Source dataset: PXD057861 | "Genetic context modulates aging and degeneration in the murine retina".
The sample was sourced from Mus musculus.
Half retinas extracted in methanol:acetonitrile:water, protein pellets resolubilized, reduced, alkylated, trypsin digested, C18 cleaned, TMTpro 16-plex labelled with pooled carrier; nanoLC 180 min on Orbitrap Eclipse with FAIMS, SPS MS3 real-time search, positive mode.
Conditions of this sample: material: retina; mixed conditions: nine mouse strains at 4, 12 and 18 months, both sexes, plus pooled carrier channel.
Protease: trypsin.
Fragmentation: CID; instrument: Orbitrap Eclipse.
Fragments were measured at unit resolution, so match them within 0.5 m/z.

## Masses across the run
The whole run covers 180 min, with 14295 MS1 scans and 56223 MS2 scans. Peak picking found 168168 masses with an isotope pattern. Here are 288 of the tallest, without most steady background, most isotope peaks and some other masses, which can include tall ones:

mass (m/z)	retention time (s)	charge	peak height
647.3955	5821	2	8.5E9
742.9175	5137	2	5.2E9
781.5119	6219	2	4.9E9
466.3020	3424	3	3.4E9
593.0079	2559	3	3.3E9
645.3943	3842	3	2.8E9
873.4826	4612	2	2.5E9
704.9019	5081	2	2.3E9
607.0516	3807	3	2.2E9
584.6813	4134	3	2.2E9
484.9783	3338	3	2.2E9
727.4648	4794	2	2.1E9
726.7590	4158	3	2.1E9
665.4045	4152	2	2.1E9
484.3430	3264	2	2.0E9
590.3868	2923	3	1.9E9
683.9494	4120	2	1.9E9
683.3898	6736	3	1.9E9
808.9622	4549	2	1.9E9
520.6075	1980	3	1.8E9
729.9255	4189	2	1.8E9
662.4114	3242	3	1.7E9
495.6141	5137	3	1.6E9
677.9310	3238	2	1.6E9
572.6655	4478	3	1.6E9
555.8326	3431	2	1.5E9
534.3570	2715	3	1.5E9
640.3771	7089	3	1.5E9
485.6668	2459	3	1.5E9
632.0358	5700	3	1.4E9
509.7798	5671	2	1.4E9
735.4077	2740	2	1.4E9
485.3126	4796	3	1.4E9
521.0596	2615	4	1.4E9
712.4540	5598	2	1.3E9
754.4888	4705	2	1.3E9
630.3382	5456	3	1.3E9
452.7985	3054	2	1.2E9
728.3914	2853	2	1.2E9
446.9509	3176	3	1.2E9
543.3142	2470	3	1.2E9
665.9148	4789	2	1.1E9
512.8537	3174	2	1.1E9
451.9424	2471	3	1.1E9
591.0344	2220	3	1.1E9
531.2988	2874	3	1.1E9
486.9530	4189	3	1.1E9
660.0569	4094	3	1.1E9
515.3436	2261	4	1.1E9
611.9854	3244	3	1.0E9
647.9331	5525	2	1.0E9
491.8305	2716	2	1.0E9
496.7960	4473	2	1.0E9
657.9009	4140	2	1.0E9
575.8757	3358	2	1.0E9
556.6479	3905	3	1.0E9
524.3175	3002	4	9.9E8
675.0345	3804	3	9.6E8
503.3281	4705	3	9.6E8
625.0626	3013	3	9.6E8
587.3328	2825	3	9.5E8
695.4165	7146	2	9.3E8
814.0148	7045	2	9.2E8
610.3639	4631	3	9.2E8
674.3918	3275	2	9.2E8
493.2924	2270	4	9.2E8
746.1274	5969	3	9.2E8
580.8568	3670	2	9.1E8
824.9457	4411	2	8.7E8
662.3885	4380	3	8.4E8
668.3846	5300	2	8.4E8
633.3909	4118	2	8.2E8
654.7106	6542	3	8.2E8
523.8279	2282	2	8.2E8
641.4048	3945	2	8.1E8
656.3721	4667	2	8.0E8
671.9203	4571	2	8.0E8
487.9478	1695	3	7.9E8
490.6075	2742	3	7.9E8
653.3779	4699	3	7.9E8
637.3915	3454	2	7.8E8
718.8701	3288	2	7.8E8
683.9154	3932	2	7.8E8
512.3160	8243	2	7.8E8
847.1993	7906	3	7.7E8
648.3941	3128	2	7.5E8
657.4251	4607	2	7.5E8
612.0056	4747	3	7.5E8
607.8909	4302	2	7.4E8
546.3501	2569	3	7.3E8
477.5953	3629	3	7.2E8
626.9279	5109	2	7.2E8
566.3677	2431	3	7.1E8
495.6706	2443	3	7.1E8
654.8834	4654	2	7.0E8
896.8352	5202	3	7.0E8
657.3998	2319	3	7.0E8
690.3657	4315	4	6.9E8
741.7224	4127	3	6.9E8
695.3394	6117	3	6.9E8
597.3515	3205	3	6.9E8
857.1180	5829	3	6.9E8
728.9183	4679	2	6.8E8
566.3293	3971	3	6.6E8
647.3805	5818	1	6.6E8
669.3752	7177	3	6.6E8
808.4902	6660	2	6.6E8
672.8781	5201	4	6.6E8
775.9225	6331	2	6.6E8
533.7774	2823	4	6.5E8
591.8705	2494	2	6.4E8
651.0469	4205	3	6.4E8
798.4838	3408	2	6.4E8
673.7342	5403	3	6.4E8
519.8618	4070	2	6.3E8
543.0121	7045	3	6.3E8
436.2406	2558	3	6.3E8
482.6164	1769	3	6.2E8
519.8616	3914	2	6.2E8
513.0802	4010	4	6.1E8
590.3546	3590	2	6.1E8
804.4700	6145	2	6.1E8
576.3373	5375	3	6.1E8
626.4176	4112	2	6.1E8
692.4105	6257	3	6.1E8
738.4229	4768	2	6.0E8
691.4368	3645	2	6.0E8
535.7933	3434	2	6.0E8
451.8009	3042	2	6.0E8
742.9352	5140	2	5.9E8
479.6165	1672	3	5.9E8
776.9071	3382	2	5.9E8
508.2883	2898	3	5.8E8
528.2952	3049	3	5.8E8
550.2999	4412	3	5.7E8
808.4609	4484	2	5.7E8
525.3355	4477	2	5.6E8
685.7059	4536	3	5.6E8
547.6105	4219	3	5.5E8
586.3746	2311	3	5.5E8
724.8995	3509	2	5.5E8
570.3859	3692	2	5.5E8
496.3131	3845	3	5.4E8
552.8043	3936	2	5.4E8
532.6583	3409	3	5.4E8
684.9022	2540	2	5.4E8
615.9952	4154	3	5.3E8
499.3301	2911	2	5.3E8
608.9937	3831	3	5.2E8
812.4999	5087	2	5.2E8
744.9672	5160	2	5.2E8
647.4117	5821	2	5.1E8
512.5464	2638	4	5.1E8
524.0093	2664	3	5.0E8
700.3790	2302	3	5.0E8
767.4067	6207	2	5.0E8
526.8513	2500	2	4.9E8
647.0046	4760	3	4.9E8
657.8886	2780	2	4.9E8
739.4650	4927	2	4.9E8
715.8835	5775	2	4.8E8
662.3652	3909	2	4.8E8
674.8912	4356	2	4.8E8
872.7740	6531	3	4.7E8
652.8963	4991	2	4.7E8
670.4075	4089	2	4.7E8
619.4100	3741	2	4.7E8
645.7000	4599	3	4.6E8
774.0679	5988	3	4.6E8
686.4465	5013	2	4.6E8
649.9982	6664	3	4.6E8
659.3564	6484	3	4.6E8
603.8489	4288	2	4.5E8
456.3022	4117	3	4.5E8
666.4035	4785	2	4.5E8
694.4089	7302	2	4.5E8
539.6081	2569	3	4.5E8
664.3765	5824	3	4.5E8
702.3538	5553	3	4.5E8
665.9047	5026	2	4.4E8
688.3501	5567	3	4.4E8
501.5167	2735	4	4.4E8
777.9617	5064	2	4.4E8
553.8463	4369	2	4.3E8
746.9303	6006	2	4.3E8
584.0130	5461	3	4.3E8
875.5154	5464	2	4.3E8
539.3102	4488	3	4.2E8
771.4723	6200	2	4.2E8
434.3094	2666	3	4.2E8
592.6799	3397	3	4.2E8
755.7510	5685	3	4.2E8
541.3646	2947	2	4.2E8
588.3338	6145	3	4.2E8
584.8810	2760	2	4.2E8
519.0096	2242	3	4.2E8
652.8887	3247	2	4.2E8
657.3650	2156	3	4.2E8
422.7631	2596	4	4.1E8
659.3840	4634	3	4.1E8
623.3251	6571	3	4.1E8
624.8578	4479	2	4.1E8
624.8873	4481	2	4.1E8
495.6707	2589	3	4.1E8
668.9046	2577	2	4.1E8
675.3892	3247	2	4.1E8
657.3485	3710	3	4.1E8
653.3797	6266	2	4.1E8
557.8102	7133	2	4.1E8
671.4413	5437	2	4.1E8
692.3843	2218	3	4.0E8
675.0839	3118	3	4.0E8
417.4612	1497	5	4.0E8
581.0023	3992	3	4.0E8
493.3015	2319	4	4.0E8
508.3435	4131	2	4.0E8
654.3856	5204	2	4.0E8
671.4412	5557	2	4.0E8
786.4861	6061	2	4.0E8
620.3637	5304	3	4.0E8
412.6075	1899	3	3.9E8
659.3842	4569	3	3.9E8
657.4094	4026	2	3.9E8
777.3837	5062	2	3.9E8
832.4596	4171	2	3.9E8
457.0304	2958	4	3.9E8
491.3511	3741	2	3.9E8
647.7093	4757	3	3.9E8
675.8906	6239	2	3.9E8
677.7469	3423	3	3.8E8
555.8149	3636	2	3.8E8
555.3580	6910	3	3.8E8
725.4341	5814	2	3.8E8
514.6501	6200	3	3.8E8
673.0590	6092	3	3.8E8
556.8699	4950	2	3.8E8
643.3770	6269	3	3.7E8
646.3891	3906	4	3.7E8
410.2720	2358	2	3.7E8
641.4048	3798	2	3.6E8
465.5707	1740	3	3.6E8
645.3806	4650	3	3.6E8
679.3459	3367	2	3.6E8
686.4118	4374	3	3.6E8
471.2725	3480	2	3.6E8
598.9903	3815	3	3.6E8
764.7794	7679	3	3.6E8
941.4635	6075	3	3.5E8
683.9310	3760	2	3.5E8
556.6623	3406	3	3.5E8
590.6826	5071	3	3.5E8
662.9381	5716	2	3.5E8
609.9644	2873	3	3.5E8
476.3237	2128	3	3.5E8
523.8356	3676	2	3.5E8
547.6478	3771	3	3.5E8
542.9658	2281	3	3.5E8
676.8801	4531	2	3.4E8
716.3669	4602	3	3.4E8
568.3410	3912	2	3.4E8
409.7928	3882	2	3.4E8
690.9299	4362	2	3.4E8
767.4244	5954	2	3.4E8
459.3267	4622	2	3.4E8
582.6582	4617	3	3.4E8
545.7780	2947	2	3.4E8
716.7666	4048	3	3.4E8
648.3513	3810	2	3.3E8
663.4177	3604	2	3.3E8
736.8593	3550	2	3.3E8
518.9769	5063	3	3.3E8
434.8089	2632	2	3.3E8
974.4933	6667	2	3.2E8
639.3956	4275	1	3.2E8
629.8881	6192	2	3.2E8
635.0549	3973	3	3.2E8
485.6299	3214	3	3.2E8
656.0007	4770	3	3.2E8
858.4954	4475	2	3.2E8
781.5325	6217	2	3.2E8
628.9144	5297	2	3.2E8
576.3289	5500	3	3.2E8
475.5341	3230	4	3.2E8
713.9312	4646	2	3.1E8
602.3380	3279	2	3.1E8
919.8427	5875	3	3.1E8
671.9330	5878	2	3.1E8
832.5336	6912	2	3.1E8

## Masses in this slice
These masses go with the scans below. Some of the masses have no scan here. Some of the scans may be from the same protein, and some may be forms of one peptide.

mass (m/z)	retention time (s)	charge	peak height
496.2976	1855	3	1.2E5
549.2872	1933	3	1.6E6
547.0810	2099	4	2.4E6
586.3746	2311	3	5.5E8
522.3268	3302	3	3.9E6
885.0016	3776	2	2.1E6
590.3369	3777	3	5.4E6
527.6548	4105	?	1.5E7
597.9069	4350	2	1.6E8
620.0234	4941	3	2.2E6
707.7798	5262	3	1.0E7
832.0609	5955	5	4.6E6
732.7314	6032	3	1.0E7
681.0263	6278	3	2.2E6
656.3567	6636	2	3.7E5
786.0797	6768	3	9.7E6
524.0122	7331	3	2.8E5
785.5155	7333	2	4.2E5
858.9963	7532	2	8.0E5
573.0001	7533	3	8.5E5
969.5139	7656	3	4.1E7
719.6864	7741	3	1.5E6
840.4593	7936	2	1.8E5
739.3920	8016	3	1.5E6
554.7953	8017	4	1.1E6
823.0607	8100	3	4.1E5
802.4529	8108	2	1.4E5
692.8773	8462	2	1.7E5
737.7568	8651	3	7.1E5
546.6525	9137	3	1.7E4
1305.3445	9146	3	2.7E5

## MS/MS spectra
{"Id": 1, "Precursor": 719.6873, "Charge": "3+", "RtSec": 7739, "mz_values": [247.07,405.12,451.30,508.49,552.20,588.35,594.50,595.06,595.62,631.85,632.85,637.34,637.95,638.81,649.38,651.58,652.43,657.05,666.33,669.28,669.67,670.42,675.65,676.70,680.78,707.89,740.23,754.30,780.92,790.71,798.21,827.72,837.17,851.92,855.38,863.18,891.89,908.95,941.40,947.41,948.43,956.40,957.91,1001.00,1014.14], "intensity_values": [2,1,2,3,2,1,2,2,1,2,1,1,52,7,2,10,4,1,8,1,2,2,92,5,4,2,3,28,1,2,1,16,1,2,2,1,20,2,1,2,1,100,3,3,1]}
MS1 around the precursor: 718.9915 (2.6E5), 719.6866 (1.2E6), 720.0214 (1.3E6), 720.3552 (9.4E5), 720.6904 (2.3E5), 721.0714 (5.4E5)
Possible identities:
- [+304.2071]-VFVHGDDLDGFFQEID	85%
From: Retinaldehyde-binding protein 1 (Rlbp1, Q9Z275)
Peak assignments:
mz,ion
247.07,y2
594.50,b8^2
827.72,b12^2
891.89,b13^2
956.40,b14^2
651.58,b9^2 or y5
754.30,y13^2 or b11^2

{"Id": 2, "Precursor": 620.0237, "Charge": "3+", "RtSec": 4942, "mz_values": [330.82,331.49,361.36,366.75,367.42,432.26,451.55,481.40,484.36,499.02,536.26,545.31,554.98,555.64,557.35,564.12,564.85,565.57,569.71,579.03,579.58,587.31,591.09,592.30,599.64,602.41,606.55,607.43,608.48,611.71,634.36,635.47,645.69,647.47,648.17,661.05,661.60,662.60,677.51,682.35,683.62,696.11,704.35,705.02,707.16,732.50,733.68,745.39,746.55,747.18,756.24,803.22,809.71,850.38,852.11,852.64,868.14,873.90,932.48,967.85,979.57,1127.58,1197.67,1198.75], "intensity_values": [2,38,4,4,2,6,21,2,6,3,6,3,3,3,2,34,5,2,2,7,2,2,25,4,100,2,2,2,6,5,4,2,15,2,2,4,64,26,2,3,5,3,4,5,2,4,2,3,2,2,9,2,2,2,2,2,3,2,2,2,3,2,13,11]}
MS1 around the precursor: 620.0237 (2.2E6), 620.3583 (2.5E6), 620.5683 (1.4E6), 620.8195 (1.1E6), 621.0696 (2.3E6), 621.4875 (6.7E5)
Possible identities:
- [+304.2071]-SLESGSNFAPLK[+304.2071]	99%
From: Tumor necrosis factor alpha-induced protein 3 (Tnfaip3, Q60769)
Peak assignments:
mz,ion
451.55,y1
661.60,y3
331.49,y3^2
732.50,y4
677.51,y10^2
634.36,b3
979.57,b7
564.12,b8^2
1197.67,b9
599.64,b9^2
606.55,a3
635.47,b3 iso1
662.60,y3 iso1
733.68,y4 iso1
1198.75,b9 iso1

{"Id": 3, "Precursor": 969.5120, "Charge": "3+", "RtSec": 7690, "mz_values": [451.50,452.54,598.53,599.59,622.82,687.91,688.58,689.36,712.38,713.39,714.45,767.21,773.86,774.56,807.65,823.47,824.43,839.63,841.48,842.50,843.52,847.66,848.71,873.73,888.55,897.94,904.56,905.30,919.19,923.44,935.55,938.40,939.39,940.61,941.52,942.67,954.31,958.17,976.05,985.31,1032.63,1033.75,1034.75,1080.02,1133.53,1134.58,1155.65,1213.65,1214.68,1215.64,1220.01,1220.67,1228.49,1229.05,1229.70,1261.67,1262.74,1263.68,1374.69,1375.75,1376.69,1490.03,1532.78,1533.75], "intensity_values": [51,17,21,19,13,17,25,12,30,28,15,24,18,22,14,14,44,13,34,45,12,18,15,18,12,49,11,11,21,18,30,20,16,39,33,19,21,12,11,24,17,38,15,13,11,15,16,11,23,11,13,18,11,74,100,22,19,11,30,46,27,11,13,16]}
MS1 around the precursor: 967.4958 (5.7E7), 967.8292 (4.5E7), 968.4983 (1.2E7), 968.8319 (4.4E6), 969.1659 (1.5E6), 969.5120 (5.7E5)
Possible identities:
- [+304.2071]-LLENEETQIN[+0.9840]GFC[+57.0215]IVENFK[+304.2071]	95%
From: Retinaldehyde-binding protein 1 (Rlbp1, Q9Z275)
Peak assignments:
mz,ion
451.50,y1
598.53,y2
712.38,y3
841.48,y4
940.61,y5
1213.65,y7
1532.78,y10
767.21,y10^2
938.40,y13^2
774.56,b4
1032.63,b6
1133.53,b7
1261.67,b8
1374.69,b9
687.91,b9^2
773.86,b11^2
847.66,b12^2
1033.75,b15^2
1229.05,b18^2
823.47,y11^2 or y4-18
452.54,y1 iso1
1262.74,b8 iso1

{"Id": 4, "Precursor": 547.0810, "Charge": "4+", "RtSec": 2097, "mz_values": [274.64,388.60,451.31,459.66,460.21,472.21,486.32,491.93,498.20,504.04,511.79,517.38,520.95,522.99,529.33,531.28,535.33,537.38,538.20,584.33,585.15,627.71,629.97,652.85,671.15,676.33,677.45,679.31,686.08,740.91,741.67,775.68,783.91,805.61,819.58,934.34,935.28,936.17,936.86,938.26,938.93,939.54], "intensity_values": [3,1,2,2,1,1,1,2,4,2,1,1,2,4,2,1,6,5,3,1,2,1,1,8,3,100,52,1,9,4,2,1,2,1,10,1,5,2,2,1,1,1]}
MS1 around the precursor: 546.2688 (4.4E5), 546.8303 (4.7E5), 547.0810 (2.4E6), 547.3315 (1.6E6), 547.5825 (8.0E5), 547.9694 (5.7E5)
Possible identities:
- [+304.2071]-GK[+304.2071]GNRPGYAGAPK[+304.2071]	80%
From: Lupus La protein homolog (Ssb, P32067), if the peptide is right
Peak assignments:
mz,ion
451.31,y1
274.64,y2^2
676.33,y4
819.58,b11^2
677.45,y4 iso1

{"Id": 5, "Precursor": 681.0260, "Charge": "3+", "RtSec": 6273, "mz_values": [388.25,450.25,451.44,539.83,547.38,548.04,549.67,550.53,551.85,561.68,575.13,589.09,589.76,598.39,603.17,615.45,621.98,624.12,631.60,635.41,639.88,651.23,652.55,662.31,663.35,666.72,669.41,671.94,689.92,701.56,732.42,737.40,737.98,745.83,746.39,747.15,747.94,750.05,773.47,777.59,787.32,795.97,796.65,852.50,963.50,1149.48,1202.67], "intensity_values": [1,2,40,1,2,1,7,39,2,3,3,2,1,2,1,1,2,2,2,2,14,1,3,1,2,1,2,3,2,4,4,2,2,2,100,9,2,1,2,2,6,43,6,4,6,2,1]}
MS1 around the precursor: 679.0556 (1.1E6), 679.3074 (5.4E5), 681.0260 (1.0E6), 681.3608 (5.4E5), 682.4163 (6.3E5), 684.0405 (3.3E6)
Possible identities:
- [+304.2071]-NWNDEWDNLVK[+304.2071]	99%
From: Tumor necrosis factor alpha-induced protein 3 (Tnfaip3, Q60769)
Peak assignments:
mz,ion
451.44,y1
550.53,y2
963.50,b5
1149.48,b6
689.92,b8^2
746.39,b9^2
795.97,b10^2
701.56,b3-18
737.40,b9-18^2

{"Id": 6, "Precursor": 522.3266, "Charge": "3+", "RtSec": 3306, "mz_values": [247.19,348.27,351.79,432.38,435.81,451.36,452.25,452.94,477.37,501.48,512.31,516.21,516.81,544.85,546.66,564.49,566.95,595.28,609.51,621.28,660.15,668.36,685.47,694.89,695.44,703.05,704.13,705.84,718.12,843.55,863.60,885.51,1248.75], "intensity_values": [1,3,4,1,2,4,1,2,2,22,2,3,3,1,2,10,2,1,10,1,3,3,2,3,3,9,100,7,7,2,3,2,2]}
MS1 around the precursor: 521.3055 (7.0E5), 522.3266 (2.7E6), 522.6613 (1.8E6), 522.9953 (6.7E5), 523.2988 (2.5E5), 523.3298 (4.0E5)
Possible identities:
- [+304.2071]-AGLRPSDLK[+304.2071]	99%
From: Retinaldehyde-binding protein 1 (Rlbp1, Q9Z275)
Peak assignments:
mz,ion
451.36,y1
564.49,y2
863.60,y5
566.95,y7^2
351.79,b4^2
685.47,b4-17
348.27,a1
501.48,b7^2 or y6-18^2
452.25,y1 iso1

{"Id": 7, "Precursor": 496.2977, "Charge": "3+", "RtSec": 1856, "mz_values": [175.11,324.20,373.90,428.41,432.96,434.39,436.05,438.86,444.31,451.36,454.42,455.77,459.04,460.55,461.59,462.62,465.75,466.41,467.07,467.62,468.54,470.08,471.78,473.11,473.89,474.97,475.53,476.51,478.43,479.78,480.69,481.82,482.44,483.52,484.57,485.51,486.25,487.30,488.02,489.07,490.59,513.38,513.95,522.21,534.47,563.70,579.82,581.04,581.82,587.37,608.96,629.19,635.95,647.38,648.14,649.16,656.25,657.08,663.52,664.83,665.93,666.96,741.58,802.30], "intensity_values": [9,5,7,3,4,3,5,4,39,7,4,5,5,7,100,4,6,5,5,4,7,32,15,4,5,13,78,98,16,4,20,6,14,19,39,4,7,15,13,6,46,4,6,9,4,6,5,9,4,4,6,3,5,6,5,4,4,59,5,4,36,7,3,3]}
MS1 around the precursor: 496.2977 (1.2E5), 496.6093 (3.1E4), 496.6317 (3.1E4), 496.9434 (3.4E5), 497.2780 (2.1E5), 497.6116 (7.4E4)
Possible identities:
- [+304.2071]-RGEVPAELRR	90%
From: NSFL1 cofactor p47 (Nsfl1c, Q9CZ44)
Peak assignments:
mz,ion
175.11,y1
444.31,y3
741.58,y6
647.38,b3
522.21,b7^2
657.08,b9^2
490.59,p-18^3

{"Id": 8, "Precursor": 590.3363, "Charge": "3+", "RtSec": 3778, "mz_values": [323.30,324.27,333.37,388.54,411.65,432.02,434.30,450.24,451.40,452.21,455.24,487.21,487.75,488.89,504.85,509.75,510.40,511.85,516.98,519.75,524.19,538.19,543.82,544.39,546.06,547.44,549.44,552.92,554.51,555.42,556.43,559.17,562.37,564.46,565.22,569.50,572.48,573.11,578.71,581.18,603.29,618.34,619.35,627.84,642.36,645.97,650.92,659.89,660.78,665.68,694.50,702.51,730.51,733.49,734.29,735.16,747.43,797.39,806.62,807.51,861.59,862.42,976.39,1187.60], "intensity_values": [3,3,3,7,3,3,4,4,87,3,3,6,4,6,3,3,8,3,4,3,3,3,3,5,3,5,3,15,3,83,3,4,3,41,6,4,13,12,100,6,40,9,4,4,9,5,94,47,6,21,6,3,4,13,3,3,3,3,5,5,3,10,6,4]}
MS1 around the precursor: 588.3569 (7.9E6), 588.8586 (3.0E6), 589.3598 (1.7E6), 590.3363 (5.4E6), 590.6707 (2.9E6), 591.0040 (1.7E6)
Possible identities:
- [+304.2071]-ELADENQTLK[+304.2071]	99%
From: NSFL1 cofactor p47 (Nsfl1c, Q9CZ44)
Peak assignments:
mz,ion
451.40,y1
564.46,y2
665.68,y3
618.34,b3
733.49,b4
862.42,b5
552.92,b7^2
603.29,b8^2
659.89,b9^2
650.92,b9-18^2
452.21,y1 iso1
619.35,b3 iso1
734.29,b4 iso1

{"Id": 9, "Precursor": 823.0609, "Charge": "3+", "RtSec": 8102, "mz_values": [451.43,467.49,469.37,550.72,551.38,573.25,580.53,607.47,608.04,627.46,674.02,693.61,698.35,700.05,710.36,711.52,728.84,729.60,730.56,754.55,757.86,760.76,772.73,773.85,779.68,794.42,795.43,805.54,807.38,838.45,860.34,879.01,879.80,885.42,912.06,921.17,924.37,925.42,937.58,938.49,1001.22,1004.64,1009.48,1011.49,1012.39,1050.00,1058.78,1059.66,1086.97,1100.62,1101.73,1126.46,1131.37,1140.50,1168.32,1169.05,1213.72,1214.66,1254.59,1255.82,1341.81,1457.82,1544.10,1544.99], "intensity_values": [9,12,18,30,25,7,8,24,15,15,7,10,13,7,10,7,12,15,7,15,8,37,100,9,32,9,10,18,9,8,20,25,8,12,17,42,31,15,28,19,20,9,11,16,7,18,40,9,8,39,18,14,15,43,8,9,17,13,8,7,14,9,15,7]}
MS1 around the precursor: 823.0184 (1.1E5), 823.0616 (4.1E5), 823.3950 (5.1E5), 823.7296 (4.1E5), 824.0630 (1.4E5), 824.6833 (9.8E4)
Possible identities:
- [+304.2071]-EYLNLYLQDSPEAC[+57.0215]DYGL	99%
From: Glutathione S-transferase omega-1 (Gsto1, O09131)
Peak assignments:
mz,ion
698.35,y6
924.37,y8
1011.49,y9
1126.46,y10
1254.59,y11
710.36,b3
937.58,b5
1100.62,b6
1213.72,b7
1341.81,b8
728.84,b9^2
772.73,b10^2
885.42,b12^2
921.17,b13^2
1001.22,b14^2
1058.78,b15^2
1140.50,b16^2
807.38,b4-17
912.06,b13-18^2
925.42,y8 iso1
938.49,b5 iso1
1012.39,y9 iso1
1101.73,b6 iso1
1214.66,b7 iso1

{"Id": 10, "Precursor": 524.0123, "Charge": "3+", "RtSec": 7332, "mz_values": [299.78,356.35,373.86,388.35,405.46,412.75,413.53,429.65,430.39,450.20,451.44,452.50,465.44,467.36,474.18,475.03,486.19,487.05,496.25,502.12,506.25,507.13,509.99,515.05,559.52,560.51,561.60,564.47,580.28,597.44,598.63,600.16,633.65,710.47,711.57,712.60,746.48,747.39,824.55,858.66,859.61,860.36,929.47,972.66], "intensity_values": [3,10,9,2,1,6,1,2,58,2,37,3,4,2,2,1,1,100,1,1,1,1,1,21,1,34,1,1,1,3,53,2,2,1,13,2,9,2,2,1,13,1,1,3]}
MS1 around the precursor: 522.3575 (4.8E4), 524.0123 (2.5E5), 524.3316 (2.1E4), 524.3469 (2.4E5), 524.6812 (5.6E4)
Possible identities:
- [+304.2071]-TNLLILFK[+304.2071]	99%
From: Lupus La protein homolog (Ssb, P32067)
Peak assignments:
mz,ion
451.44,y1
598.63,y2
299.78,y2^2
711.57,y3
356.35,y3^2
412.75,y4^2
633.65,b3
746.48,b4
373.86,b4^2
859.61,b5
430.39,b5^2
972.66,b6
487.05,b6^2
560.51,b7^2
452.50,y1 iso1
712.60,y3 iso1
747.39,b4 iso1

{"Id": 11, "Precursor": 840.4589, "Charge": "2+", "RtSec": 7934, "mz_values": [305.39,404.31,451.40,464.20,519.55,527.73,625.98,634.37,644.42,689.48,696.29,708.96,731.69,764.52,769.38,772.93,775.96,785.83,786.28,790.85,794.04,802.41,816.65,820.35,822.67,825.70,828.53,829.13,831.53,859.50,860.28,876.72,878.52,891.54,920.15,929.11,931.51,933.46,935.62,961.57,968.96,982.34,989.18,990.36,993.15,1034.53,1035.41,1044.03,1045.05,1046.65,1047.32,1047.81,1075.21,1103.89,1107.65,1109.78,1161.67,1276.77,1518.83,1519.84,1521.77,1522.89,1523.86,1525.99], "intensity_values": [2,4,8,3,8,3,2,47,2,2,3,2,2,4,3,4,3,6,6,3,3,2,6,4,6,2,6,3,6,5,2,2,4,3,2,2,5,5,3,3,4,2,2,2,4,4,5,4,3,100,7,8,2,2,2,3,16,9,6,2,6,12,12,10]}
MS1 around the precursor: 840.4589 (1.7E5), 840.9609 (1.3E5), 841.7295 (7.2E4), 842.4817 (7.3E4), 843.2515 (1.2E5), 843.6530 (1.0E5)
Possible identities:
- [+304.2071]-VDDPAGMLLAAFR	99%
From: Tapasin (Tapbp, Q9R233)
Peak assignments:
mz,ion
464.20,y4
878.52,y8
1046.65,y10
1161.67,y11
1276.77,y12
404.31,b1
634.37,b3
802.41,b5
859.50,b6

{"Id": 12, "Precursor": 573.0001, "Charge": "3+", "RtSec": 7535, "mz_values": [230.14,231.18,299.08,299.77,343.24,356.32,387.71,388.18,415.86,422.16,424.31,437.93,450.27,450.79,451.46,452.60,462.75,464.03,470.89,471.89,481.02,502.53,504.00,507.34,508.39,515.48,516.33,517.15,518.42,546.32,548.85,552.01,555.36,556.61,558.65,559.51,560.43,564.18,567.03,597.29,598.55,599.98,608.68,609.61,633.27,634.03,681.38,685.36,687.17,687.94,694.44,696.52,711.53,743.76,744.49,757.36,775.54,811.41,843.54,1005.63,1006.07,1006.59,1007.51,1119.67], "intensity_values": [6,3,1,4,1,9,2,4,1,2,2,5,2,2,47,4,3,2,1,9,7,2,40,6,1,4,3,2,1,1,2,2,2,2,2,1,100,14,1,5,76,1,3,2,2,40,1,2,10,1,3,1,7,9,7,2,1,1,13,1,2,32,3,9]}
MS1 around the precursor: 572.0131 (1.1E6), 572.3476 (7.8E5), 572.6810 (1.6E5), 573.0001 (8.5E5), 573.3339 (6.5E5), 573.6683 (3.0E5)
Possible identities:
- [+304.2071]-LYDFYLFK[+304.2071]	99%
From: Transcriptional regulator QRICH1 (Qrich1, Q3UA37)
Peak assignments:
mz,ion
451.46,y1
598.55,y2
299.77,y2^2
711.53,y3
356.32,y3^2
437.93,y4^2
843.54,b4
1006.59,b5
504.00,b5^2
1119.67,b6
560.43,b6^2
634.03,b7^2
694.44,y3-17
452.60,y1 iso1
1007.51,b5 iso1

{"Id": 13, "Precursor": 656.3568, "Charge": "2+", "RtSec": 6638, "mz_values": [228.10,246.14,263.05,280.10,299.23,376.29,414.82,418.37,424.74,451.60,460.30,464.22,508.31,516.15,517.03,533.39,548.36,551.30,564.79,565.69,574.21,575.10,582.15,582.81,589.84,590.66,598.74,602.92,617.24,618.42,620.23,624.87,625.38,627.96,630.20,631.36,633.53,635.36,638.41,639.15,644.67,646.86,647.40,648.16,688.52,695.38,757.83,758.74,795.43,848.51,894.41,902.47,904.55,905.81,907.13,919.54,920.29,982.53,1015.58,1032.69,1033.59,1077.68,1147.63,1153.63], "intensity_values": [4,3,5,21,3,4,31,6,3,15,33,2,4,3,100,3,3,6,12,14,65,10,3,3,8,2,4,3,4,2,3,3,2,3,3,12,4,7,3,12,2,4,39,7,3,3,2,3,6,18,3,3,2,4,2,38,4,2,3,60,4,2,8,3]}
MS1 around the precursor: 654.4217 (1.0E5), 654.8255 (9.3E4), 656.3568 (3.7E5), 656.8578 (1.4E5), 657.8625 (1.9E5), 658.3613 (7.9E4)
Possible identities:
- [+304.2071]-LVNGC[+57.0215]ALNF	99%
From: NADH dehydrogenase [ubiquinone] 1 alpha subcomplex subunit 8 (Ndufa8, Q9DCJ5)
Peak assignments:
mz,ion
280.10,y2
464.22,y4
795.43,y7
894.41,y8
418.37,b1
631.36,b3
688.52,b4
848.51,b5
919.54,b6
1032.69,b7
263.05,y2-17
376.29,y3-17
902.47,b6-17
1015.58,b7-17
647.40,p-18^2
1033.59,b7 iso1

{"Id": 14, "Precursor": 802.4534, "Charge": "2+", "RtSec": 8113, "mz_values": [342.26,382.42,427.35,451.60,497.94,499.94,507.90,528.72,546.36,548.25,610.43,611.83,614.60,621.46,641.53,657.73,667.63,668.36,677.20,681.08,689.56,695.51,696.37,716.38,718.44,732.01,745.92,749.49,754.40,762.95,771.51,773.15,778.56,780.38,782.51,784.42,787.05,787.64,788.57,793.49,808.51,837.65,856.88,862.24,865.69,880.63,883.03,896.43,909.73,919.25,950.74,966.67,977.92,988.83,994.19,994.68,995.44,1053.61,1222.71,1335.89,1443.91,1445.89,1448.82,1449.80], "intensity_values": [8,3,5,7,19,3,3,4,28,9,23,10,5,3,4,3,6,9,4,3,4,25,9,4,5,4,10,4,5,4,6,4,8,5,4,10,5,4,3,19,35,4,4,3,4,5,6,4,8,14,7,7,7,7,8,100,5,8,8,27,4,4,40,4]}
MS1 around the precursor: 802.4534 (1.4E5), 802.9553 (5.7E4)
Possible identities:
- [+304.2071]-TAAFIWPMLIH	99%
From: ATP-dependent RNA helicase DDX42 (Ddx42, Q810A7)
Peak assignments:
mz,ion
382.42,y3
610.43,y5
909.73,y7
548.25,b3
695.51,b4
808.51,b5
994.68,b6
1222.71,b8
1335.89,b9
1448.82,b10
966.67,a6
793.49,p-18^2
696.37,b4 iso1
1449.80,b10 iso1

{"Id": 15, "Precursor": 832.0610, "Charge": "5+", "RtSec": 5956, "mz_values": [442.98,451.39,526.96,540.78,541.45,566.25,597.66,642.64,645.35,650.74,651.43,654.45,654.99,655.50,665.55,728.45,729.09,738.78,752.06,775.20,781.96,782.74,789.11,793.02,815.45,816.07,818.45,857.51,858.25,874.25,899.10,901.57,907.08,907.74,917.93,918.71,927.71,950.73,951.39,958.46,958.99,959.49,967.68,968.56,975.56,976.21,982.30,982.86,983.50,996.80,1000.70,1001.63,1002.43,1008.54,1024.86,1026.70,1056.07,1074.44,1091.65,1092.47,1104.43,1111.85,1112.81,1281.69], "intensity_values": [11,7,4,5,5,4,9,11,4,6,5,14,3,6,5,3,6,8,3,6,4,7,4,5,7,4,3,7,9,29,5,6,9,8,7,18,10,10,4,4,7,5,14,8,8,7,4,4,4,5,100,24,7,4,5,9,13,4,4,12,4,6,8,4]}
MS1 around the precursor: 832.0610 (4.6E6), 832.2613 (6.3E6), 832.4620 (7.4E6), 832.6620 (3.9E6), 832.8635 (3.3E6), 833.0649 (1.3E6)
Possible identities:
- [+304.2071]-K[+304.2071]FPVLNPATEEVIC[+57.0215]HVEEGDK[+304.2071]ADVDK[+304.2071]	99%
From: Aldehyde dehydrogenase 1A1 (Aldh1a1, P24549) (or a close relative)
Peak assignments:
mz,ion
451.39,y1
566.25,y2
665.55,y3
642.64,y6^2
907.08,y11^2
975.56,y12^2
950.73,y20^3
442.98,b2^2
597.66,b5^2
654.45,b6^2
967.68,b12^2
858.25,b17^3

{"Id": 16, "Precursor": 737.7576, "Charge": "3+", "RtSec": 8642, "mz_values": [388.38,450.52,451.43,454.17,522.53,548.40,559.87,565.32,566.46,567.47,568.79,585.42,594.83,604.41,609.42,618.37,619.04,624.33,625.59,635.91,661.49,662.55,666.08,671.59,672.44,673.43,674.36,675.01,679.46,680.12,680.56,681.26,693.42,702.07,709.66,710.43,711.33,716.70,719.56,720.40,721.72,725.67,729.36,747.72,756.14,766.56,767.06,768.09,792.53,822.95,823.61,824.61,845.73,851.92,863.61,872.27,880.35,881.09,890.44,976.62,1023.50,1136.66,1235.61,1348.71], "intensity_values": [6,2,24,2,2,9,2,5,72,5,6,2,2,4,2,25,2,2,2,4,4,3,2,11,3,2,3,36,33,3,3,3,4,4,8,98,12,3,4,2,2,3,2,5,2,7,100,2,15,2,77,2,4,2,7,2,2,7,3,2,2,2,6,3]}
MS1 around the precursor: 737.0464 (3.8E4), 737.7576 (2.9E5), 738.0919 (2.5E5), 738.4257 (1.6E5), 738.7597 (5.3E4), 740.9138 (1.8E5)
Possible identities:
- [+304.2071]-LETVC[+57.0215]NDVLALLDK[+304.2071]	99%
From: 14-3-3 protein eta (Ywhah, P68510)
Peak assignments:
mz,ion
451.43,y1
566.46,y2
679.46,y3
792.53,y4
863.61,y5
976.62,y6
1136.66,b7
568.79,b7^2
1235.61,b8
618.37,b8^2
1348.71,b9
675.01,b9^2
710.43,b10^2
767.06,b11^2
823.61,b12^2
881.09,b13^2
548.40,y2-18
661.49,y3-18
567.47,y2 iso1

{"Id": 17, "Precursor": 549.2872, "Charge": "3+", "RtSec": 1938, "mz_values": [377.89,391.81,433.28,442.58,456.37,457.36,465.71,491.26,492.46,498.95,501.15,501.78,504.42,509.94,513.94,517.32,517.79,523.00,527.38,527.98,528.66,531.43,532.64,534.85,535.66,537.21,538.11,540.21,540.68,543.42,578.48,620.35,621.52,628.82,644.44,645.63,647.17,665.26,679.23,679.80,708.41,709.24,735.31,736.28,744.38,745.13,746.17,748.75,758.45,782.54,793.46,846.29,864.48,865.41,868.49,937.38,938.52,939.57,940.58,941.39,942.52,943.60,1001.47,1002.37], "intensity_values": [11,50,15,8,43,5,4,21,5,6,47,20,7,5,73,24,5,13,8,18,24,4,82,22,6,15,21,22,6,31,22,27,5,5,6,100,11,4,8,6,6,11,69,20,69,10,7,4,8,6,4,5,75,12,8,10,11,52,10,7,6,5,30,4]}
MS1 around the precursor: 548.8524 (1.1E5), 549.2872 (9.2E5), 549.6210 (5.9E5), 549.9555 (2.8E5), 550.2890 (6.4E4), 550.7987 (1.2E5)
Possible identities:
- [+304.2071]-QVLHEDETTNR	99%
From: Guanine nucleotide-binding protein G(o) subunit alpha (Gnao1, P18872)
Peak assignments:
mz,ion
491.26,y4
620.35,y5
735.31,y6
864.48,y7
1001.47,y8
501.15,y8^2
433.28,b1
782.54,b4
391.81,b4^2
456.37,b5^2
513.94,b6^2
578.48,b7^2
628.82,b8^2
504.42,a2
543.42,p-18^3
492.46,y4 iso1
621.52,y5 iso1
736.28,y6 iso1
865.41,y7 iso1
1002.37,y8 iso1

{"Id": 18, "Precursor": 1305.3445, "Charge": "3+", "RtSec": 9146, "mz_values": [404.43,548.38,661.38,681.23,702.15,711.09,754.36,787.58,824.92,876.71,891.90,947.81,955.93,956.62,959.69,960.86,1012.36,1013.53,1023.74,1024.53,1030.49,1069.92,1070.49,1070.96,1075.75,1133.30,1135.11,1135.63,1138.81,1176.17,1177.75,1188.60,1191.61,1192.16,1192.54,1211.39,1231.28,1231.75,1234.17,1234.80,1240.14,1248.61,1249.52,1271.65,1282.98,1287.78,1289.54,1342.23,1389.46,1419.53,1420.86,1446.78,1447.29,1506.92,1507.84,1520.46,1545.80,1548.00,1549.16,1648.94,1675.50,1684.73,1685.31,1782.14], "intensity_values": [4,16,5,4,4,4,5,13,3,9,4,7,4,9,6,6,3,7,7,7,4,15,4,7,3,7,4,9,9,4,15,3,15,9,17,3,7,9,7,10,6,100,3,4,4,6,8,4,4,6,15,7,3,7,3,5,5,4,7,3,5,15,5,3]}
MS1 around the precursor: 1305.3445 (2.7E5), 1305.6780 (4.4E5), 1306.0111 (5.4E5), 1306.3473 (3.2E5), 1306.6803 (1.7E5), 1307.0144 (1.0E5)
Possible identities:
- [+304.2071]-VFVHGDDLDGFFQEIDENILPADFGGTLPK[+304.2071]	99%
From: Retinaldehyde-binding protein 1 (Rlbp1, Q9Z275)
Peak assignments:
mz,ion
548.38,y2
876.71,y6
1023.74,y7
1138.81,y8
1420.86,y23^2
404.43,b1
787.58,b4
959.69,b6
1506.92,b11
1782.14,b13
1069.92,b16^2
1191.61,b18^2
1507.84,b11 iso1

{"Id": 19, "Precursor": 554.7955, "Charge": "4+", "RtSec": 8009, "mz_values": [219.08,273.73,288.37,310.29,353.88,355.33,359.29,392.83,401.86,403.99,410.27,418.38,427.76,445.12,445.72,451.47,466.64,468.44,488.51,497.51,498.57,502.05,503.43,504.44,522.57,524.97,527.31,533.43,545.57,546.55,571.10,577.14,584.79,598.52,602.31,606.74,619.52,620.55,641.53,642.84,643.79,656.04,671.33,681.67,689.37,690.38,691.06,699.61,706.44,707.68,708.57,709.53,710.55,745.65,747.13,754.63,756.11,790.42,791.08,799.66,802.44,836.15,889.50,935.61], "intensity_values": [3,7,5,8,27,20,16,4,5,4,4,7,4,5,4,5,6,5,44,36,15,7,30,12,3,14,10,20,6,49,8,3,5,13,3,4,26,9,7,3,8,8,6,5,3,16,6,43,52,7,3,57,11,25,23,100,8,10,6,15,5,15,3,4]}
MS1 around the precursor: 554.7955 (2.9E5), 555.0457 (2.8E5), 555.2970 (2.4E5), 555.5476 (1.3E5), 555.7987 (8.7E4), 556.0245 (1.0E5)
Possible identities:
- [+304.2071]-LQYPELFDSLSMEALR	99%
From: Retinaldehyde-binding protein 1 (Rlbp1, Q9Z275)
Peak assignments:
mz,ion
288.37,y2
359.29,y3
488.51,y4
619.52,y5
310.29,y5^2
706.44,y6
353.88,y6^2
641.53,y11^2
754.63,y13^2
836.15,y14^2
418.38,b1
546.55,b2
709.53,b3
935.61,b5
524.97,b6^2
598.52,b7^2
656.04,b8^2
699.61,b9^2
756.11,b10^2
799.66,b11^2
745.65,y13-18^2
747.13,b10-18^2
620.55,y5 iso1
710.55,b3 iso1

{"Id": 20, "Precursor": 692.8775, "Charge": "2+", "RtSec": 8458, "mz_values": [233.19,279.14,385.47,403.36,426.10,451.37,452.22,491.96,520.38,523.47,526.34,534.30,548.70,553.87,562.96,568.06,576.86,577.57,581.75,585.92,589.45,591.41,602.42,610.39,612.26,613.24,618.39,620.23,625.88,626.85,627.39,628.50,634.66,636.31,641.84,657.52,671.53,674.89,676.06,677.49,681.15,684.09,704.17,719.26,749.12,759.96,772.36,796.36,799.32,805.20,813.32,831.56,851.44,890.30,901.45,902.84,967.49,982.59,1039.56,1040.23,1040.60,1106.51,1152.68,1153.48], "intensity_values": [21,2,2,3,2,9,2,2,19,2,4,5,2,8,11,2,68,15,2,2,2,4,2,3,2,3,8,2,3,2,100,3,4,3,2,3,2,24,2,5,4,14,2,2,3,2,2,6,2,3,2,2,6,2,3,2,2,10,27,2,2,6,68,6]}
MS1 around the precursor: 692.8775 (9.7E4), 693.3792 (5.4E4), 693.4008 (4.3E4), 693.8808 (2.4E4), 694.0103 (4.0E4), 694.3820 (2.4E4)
Possible identities:
- [+304.2071]-LGNDFMGITL	99%
From: Glyoxalase domain-containing protein 4 (Glod4, Q9CPV4)
Peak assignments:
mz,ion
233.19,y2
403.36,y4
534.30,y5
796.36,y7
851.44,b5
982.59,b6
1039.56,b7
1152.68,b8
684.09,p-18^2
1153.48,b8 iso1

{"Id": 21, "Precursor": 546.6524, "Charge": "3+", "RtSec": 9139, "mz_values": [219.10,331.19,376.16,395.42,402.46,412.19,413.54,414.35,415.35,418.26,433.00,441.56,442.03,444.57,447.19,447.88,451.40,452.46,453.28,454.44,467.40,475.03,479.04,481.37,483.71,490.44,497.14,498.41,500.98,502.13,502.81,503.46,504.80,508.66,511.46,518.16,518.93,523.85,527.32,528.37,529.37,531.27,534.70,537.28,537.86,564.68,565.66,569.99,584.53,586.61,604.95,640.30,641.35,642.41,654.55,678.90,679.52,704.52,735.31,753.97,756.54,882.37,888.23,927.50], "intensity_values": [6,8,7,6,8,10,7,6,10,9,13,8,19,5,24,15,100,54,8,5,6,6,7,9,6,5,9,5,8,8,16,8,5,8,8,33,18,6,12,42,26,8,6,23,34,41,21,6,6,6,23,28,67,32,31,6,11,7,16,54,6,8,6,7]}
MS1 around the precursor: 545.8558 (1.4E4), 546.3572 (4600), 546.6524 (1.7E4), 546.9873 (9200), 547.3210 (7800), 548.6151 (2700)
Possible identities:
- [+304.2071]-LTTDFNVIVQAL	80%
From: Lupus La protein homolog (Ssb, P32067), if the peptide is right
Peak assignments:
mz,ion
331.19,y3
756.54,y7
418.26,b1
735.31,b4
882.37,b5
604.95,b8^2
654.55,b9^2
753.97,b11^2
412.19,y4-18

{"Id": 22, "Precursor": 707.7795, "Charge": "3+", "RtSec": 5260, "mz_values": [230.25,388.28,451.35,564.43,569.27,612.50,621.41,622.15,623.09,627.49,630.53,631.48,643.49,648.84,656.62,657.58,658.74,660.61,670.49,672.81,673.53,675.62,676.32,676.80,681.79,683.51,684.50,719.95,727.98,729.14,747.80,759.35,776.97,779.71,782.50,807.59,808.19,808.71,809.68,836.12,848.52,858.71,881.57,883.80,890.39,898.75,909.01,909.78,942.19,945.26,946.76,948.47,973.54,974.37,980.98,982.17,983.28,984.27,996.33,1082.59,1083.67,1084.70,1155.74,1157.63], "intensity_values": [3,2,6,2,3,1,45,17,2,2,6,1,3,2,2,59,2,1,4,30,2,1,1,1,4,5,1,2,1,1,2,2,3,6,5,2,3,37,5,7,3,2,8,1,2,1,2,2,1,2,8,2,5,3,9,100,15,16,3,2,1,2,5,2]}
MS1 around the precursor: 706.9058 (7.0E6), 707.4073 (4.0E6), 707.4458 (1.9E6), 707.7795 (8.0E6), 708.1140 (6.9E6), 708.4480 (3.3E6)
Possible identities:
- [+304.2071]-TYNVVK[+304.2071]PFLK[+304.2071]	99%
From: Retinaldehyde-binding protein 1 (Rlbp1, Q9Z275)
Peak assignments:
mz,ion
451.35,y1
564.43,y2
808.71,y4
621.41,y5^2
670.49,y6^2
776.97,y8^2
569.27,b2
683.51,b3
782.50,b4
881.57,b5
657.58,b6^2
779.71,b8^2
836.12,b9^2
684.50,b3 iso1
809.68,y4 iso1

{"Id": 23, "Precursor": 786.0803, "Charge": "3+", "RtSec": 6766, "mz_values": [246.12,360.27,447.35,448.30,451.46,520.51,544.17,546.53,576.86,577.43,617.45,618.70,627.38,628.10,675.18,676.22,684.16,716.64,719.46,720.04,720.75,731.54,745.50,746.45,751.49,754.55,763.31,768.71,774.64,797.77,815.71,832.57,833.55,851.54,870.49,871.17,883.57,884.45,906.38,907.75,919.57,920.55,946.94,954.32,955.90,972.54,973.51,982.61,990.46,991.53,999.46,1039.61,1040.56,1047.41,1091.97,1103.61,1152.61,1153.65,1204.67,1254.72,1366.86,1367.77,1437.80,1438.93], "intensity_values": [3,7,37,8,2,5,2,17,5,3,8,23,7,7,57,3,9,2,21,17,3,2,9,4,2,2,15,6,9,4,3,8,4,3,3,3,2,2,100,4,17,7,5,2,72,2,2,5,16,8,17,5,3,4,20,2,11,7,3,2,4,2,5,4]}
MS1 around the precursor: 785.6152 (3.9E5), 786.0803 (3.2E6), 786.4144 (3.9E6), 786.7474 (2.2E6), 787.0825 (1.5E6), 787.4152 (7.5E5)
Compared with scan 20, this peptide measures about 971.48 Da heavier. Shared peaks include scan 20's b5, b6, b7 and b8. Moved by the same mass: that scan's y2 to 1204.67 (y12 here).
Possible identities:
- [+304.2071]-LGNDFMGITLASSQAVSNAR	99%
From: Glyoxalase domain-containing protein 4 (Glod4, Q9CPV4)
Peak assignments:
mz,ion
246.12,y2
360.27,y3
447.35,y4
546.53,y5
617.45,y6
745.50,y7
832.57,y8
919.57,y9
1103.61,y11
1204.67,y12
851.54,b5
982.61,b6
1039.61,b7
1152.61,b8
1366.86,b10
684.16,b10^2
1437.80,b11
719.46,b11^2
763.31,b12^2
870.49,b14^2
906.38,b15^2
955.90,b16^2
999.46,b17^2
1091.97,b19^2
675.18,b10-18^2
990.46,y10 or b17-18^2
448.30,y4 iso1
746.45,y7 iso1
920.55,y9 iso1
1040.56,b7 iso1
1153.65,b8 iso1
1367.77,b10 iso1
1438.93,b11 iso1

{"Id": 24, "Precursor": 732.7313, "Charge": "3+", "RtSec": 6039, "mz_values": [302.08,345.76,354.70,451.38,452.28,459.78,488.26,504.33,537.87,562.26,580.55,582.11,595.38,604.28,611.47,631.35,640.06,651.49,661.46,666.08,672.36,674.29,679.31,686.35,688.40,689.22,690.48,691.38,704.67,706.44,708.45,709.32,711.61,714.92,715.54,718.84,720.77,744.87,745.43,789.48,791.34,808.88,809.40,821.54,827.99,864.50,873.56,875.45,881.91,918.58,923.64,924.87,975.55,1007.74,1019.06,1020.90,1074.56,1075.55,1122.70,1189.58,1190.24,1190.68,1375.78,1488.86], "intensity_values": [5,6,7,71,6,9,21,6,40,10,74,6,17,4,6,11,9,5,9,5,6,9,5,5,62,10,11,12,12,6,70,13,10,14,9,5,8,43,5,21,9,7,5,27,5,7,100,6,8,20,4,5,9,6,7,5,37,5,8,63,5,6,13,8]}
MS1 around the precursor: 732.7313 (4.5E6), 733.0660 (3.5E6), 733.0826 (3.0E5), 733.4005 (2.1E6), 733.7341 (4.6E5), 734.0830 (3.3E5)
Possible identities:
- [+304.2071]-GEGLQEGVDWLQEK[+304.2071]	99%
From: Isoform 2 of ADP-ribosylation factor-like protein 6 (Arl6, O88848-2)
Peak assignments:
mz,ion
451.38,y1
580.55,y2
708.45,y3
354.70,y3^2
821.54,y4
1007.74,y5
504.33,y5^2
1122.70,y6
611.47,y7^2
640.06,y8^2
704.67,y9^2
661.46,b4
789.48,b5
918.58,b6
459.78,b6^2
975.55,b7
488.26,b7^2
1074.56,b8
537.87,b8^2
1189.58,b9
595.38,b9^2
1375.78,b10
688.40,b10^2
1488.86,b11
744.87,b11^2
808.88,b12^2
873.56,b13^2
690.48,y3-18
691.38,y3-17
864.50,b13-18^2
562.26,y2-18 or y6^2
631.35,y8-17^2 or y8-18^2
452.28,y1 iso1
709.32,y3 iso1
1075.55,b8 iso1

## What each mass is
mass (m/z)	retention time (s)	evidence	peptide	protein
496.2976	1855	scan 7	[+304.2071]-RGEVPAELRR	Nsfl1c
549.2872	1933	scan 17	[+304.2071]-QVLHEDETTNR	Gnao1
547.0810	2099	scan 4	[+304.2071]-GK[+304.2071]GNRPGYAGAPK[+304.2071] (uncertain)	Ssb, if the peptide is right
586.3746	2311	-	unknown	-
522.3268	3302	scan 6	[+304.2071]-AGLRPSDLK[+304.2071]	Rlbp1
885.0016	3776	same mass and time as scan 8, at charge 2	[+304.2071]-ELADENQTLK[+304.2071]	Nsfl1c
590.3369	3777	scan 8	[+304.2071]-ELADENQTLK[+304.2071]	Nsfl1c
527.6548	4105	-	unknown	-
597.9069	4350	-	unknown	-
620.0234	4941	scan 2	[+304.2071]-SLESGSNFAPLK[+304.2071]	Tnfaip3
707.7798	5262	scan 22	[+304.2071]-TYNVVK[+304.2071]PFLK[+304.2071]	Rlbp1
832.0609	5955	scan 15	[+304.2071]-K[+304.2071]FPVLNPATEEVIC[+57.0215]HVEEGDK[+304.2071]ADVDK[+304.2071]	Aldh1a1 (or a close relative)
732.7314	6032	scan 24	[+304.2071]-GEGLQEGVDWLQEK[+304.2071]	Arl6
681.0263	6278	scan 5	[+304.2071]-NWNDEWDNLVK[+304.2071]	Tnfaip3
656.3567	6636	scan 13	[+304.2071]-LVNGC[+57.0215]ALNF	Ndufa8
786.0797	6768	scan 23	[+304.2071]-LGNDFMGITLASSQAVSNAR	Glod4
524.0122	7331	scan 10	[+304.2071]-TNLLILFK[+304.2071]	Ssb
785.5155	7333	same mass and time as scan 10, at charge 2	[+304.2071]-TNLLILFK[+304.2071]	Ssb
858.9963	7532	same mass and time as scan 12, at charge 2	[+304.2071]-LYDFYLFK[+304.2071]	Qrich1
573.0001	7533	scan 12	[+304.2071]-LYDFYLFK[+304.2071]	Qrich1
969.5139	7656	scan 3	[+304.2071]-LLENEETQIN[+0.9840]GFC[+57.0215]IVENFK[+304.2071]	Rlbp1
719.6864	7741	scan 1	[+304.2071]-VFVHGDDLDGFFQEID	Rlbp1
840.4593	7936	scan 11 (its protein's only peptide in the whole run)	[+304.2071]-VDDPAGMLLAAFR	Tapbp (rests on one peptide)
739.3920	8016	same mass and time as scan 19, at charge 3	[+304.2071]-LQYPELFDSLSMEALR	Rlbp1
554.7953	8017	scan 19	[+304.2071]-LQYPELFDSLSMEALR	Rlbp1
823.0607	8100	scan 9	[+304.2071]-EYLNLYLQDSPEAC[+57.0215]DYGL	Gsto1
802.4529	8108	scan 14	[+304.2071]-TAAFIWPMLIH	Ddx42
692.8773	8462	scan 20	[+304.2071]-LGNDFMGITL	Glod4
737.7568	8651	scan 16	[+304.2071]-LETVC[+57.0215]NDVLALLDK[+304.2071]	Ywhah
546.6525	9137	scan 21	[+304.2071]-LTTDFNVIVQAL (uncertain)	Ssb, if the peptide is right
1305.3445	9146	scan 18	[+304.2071]-VFVHGDDLDGFFQEIDENILPADFGGTLPK[+304.2071]	Rlbp1

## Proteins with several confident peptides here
- Scans 1, 3, 6, 18, 19 and 22: 6 peptides of Retinaldehyde-binding protein 1 (Rlbp1, Q9Z275). These scans cover residues 122-137, 187-205, 213-221, 250-259 and 266-295 of its 317 residues.
- Scans 2 and 5: 2 peptides of Tumor necrosis factor alpha-induced protein 3 (Tnfaip3, Q60769). These scans cover residues 163-173 and 217-228 of its 775 residues.
- Scans 7 and 8: 2 peptides of NSFL1 cofactor p47 (Nsfl1c, Q9CZ44). These scans cover residues 215-224 and 347-356 of its 370 residues.
- Scans 20 and 23: 2 peptides of Glyoxalase domain-containing protein 4 (Glod4, Q9CPV4). These scans cover residues 82-101 of its 298 residues.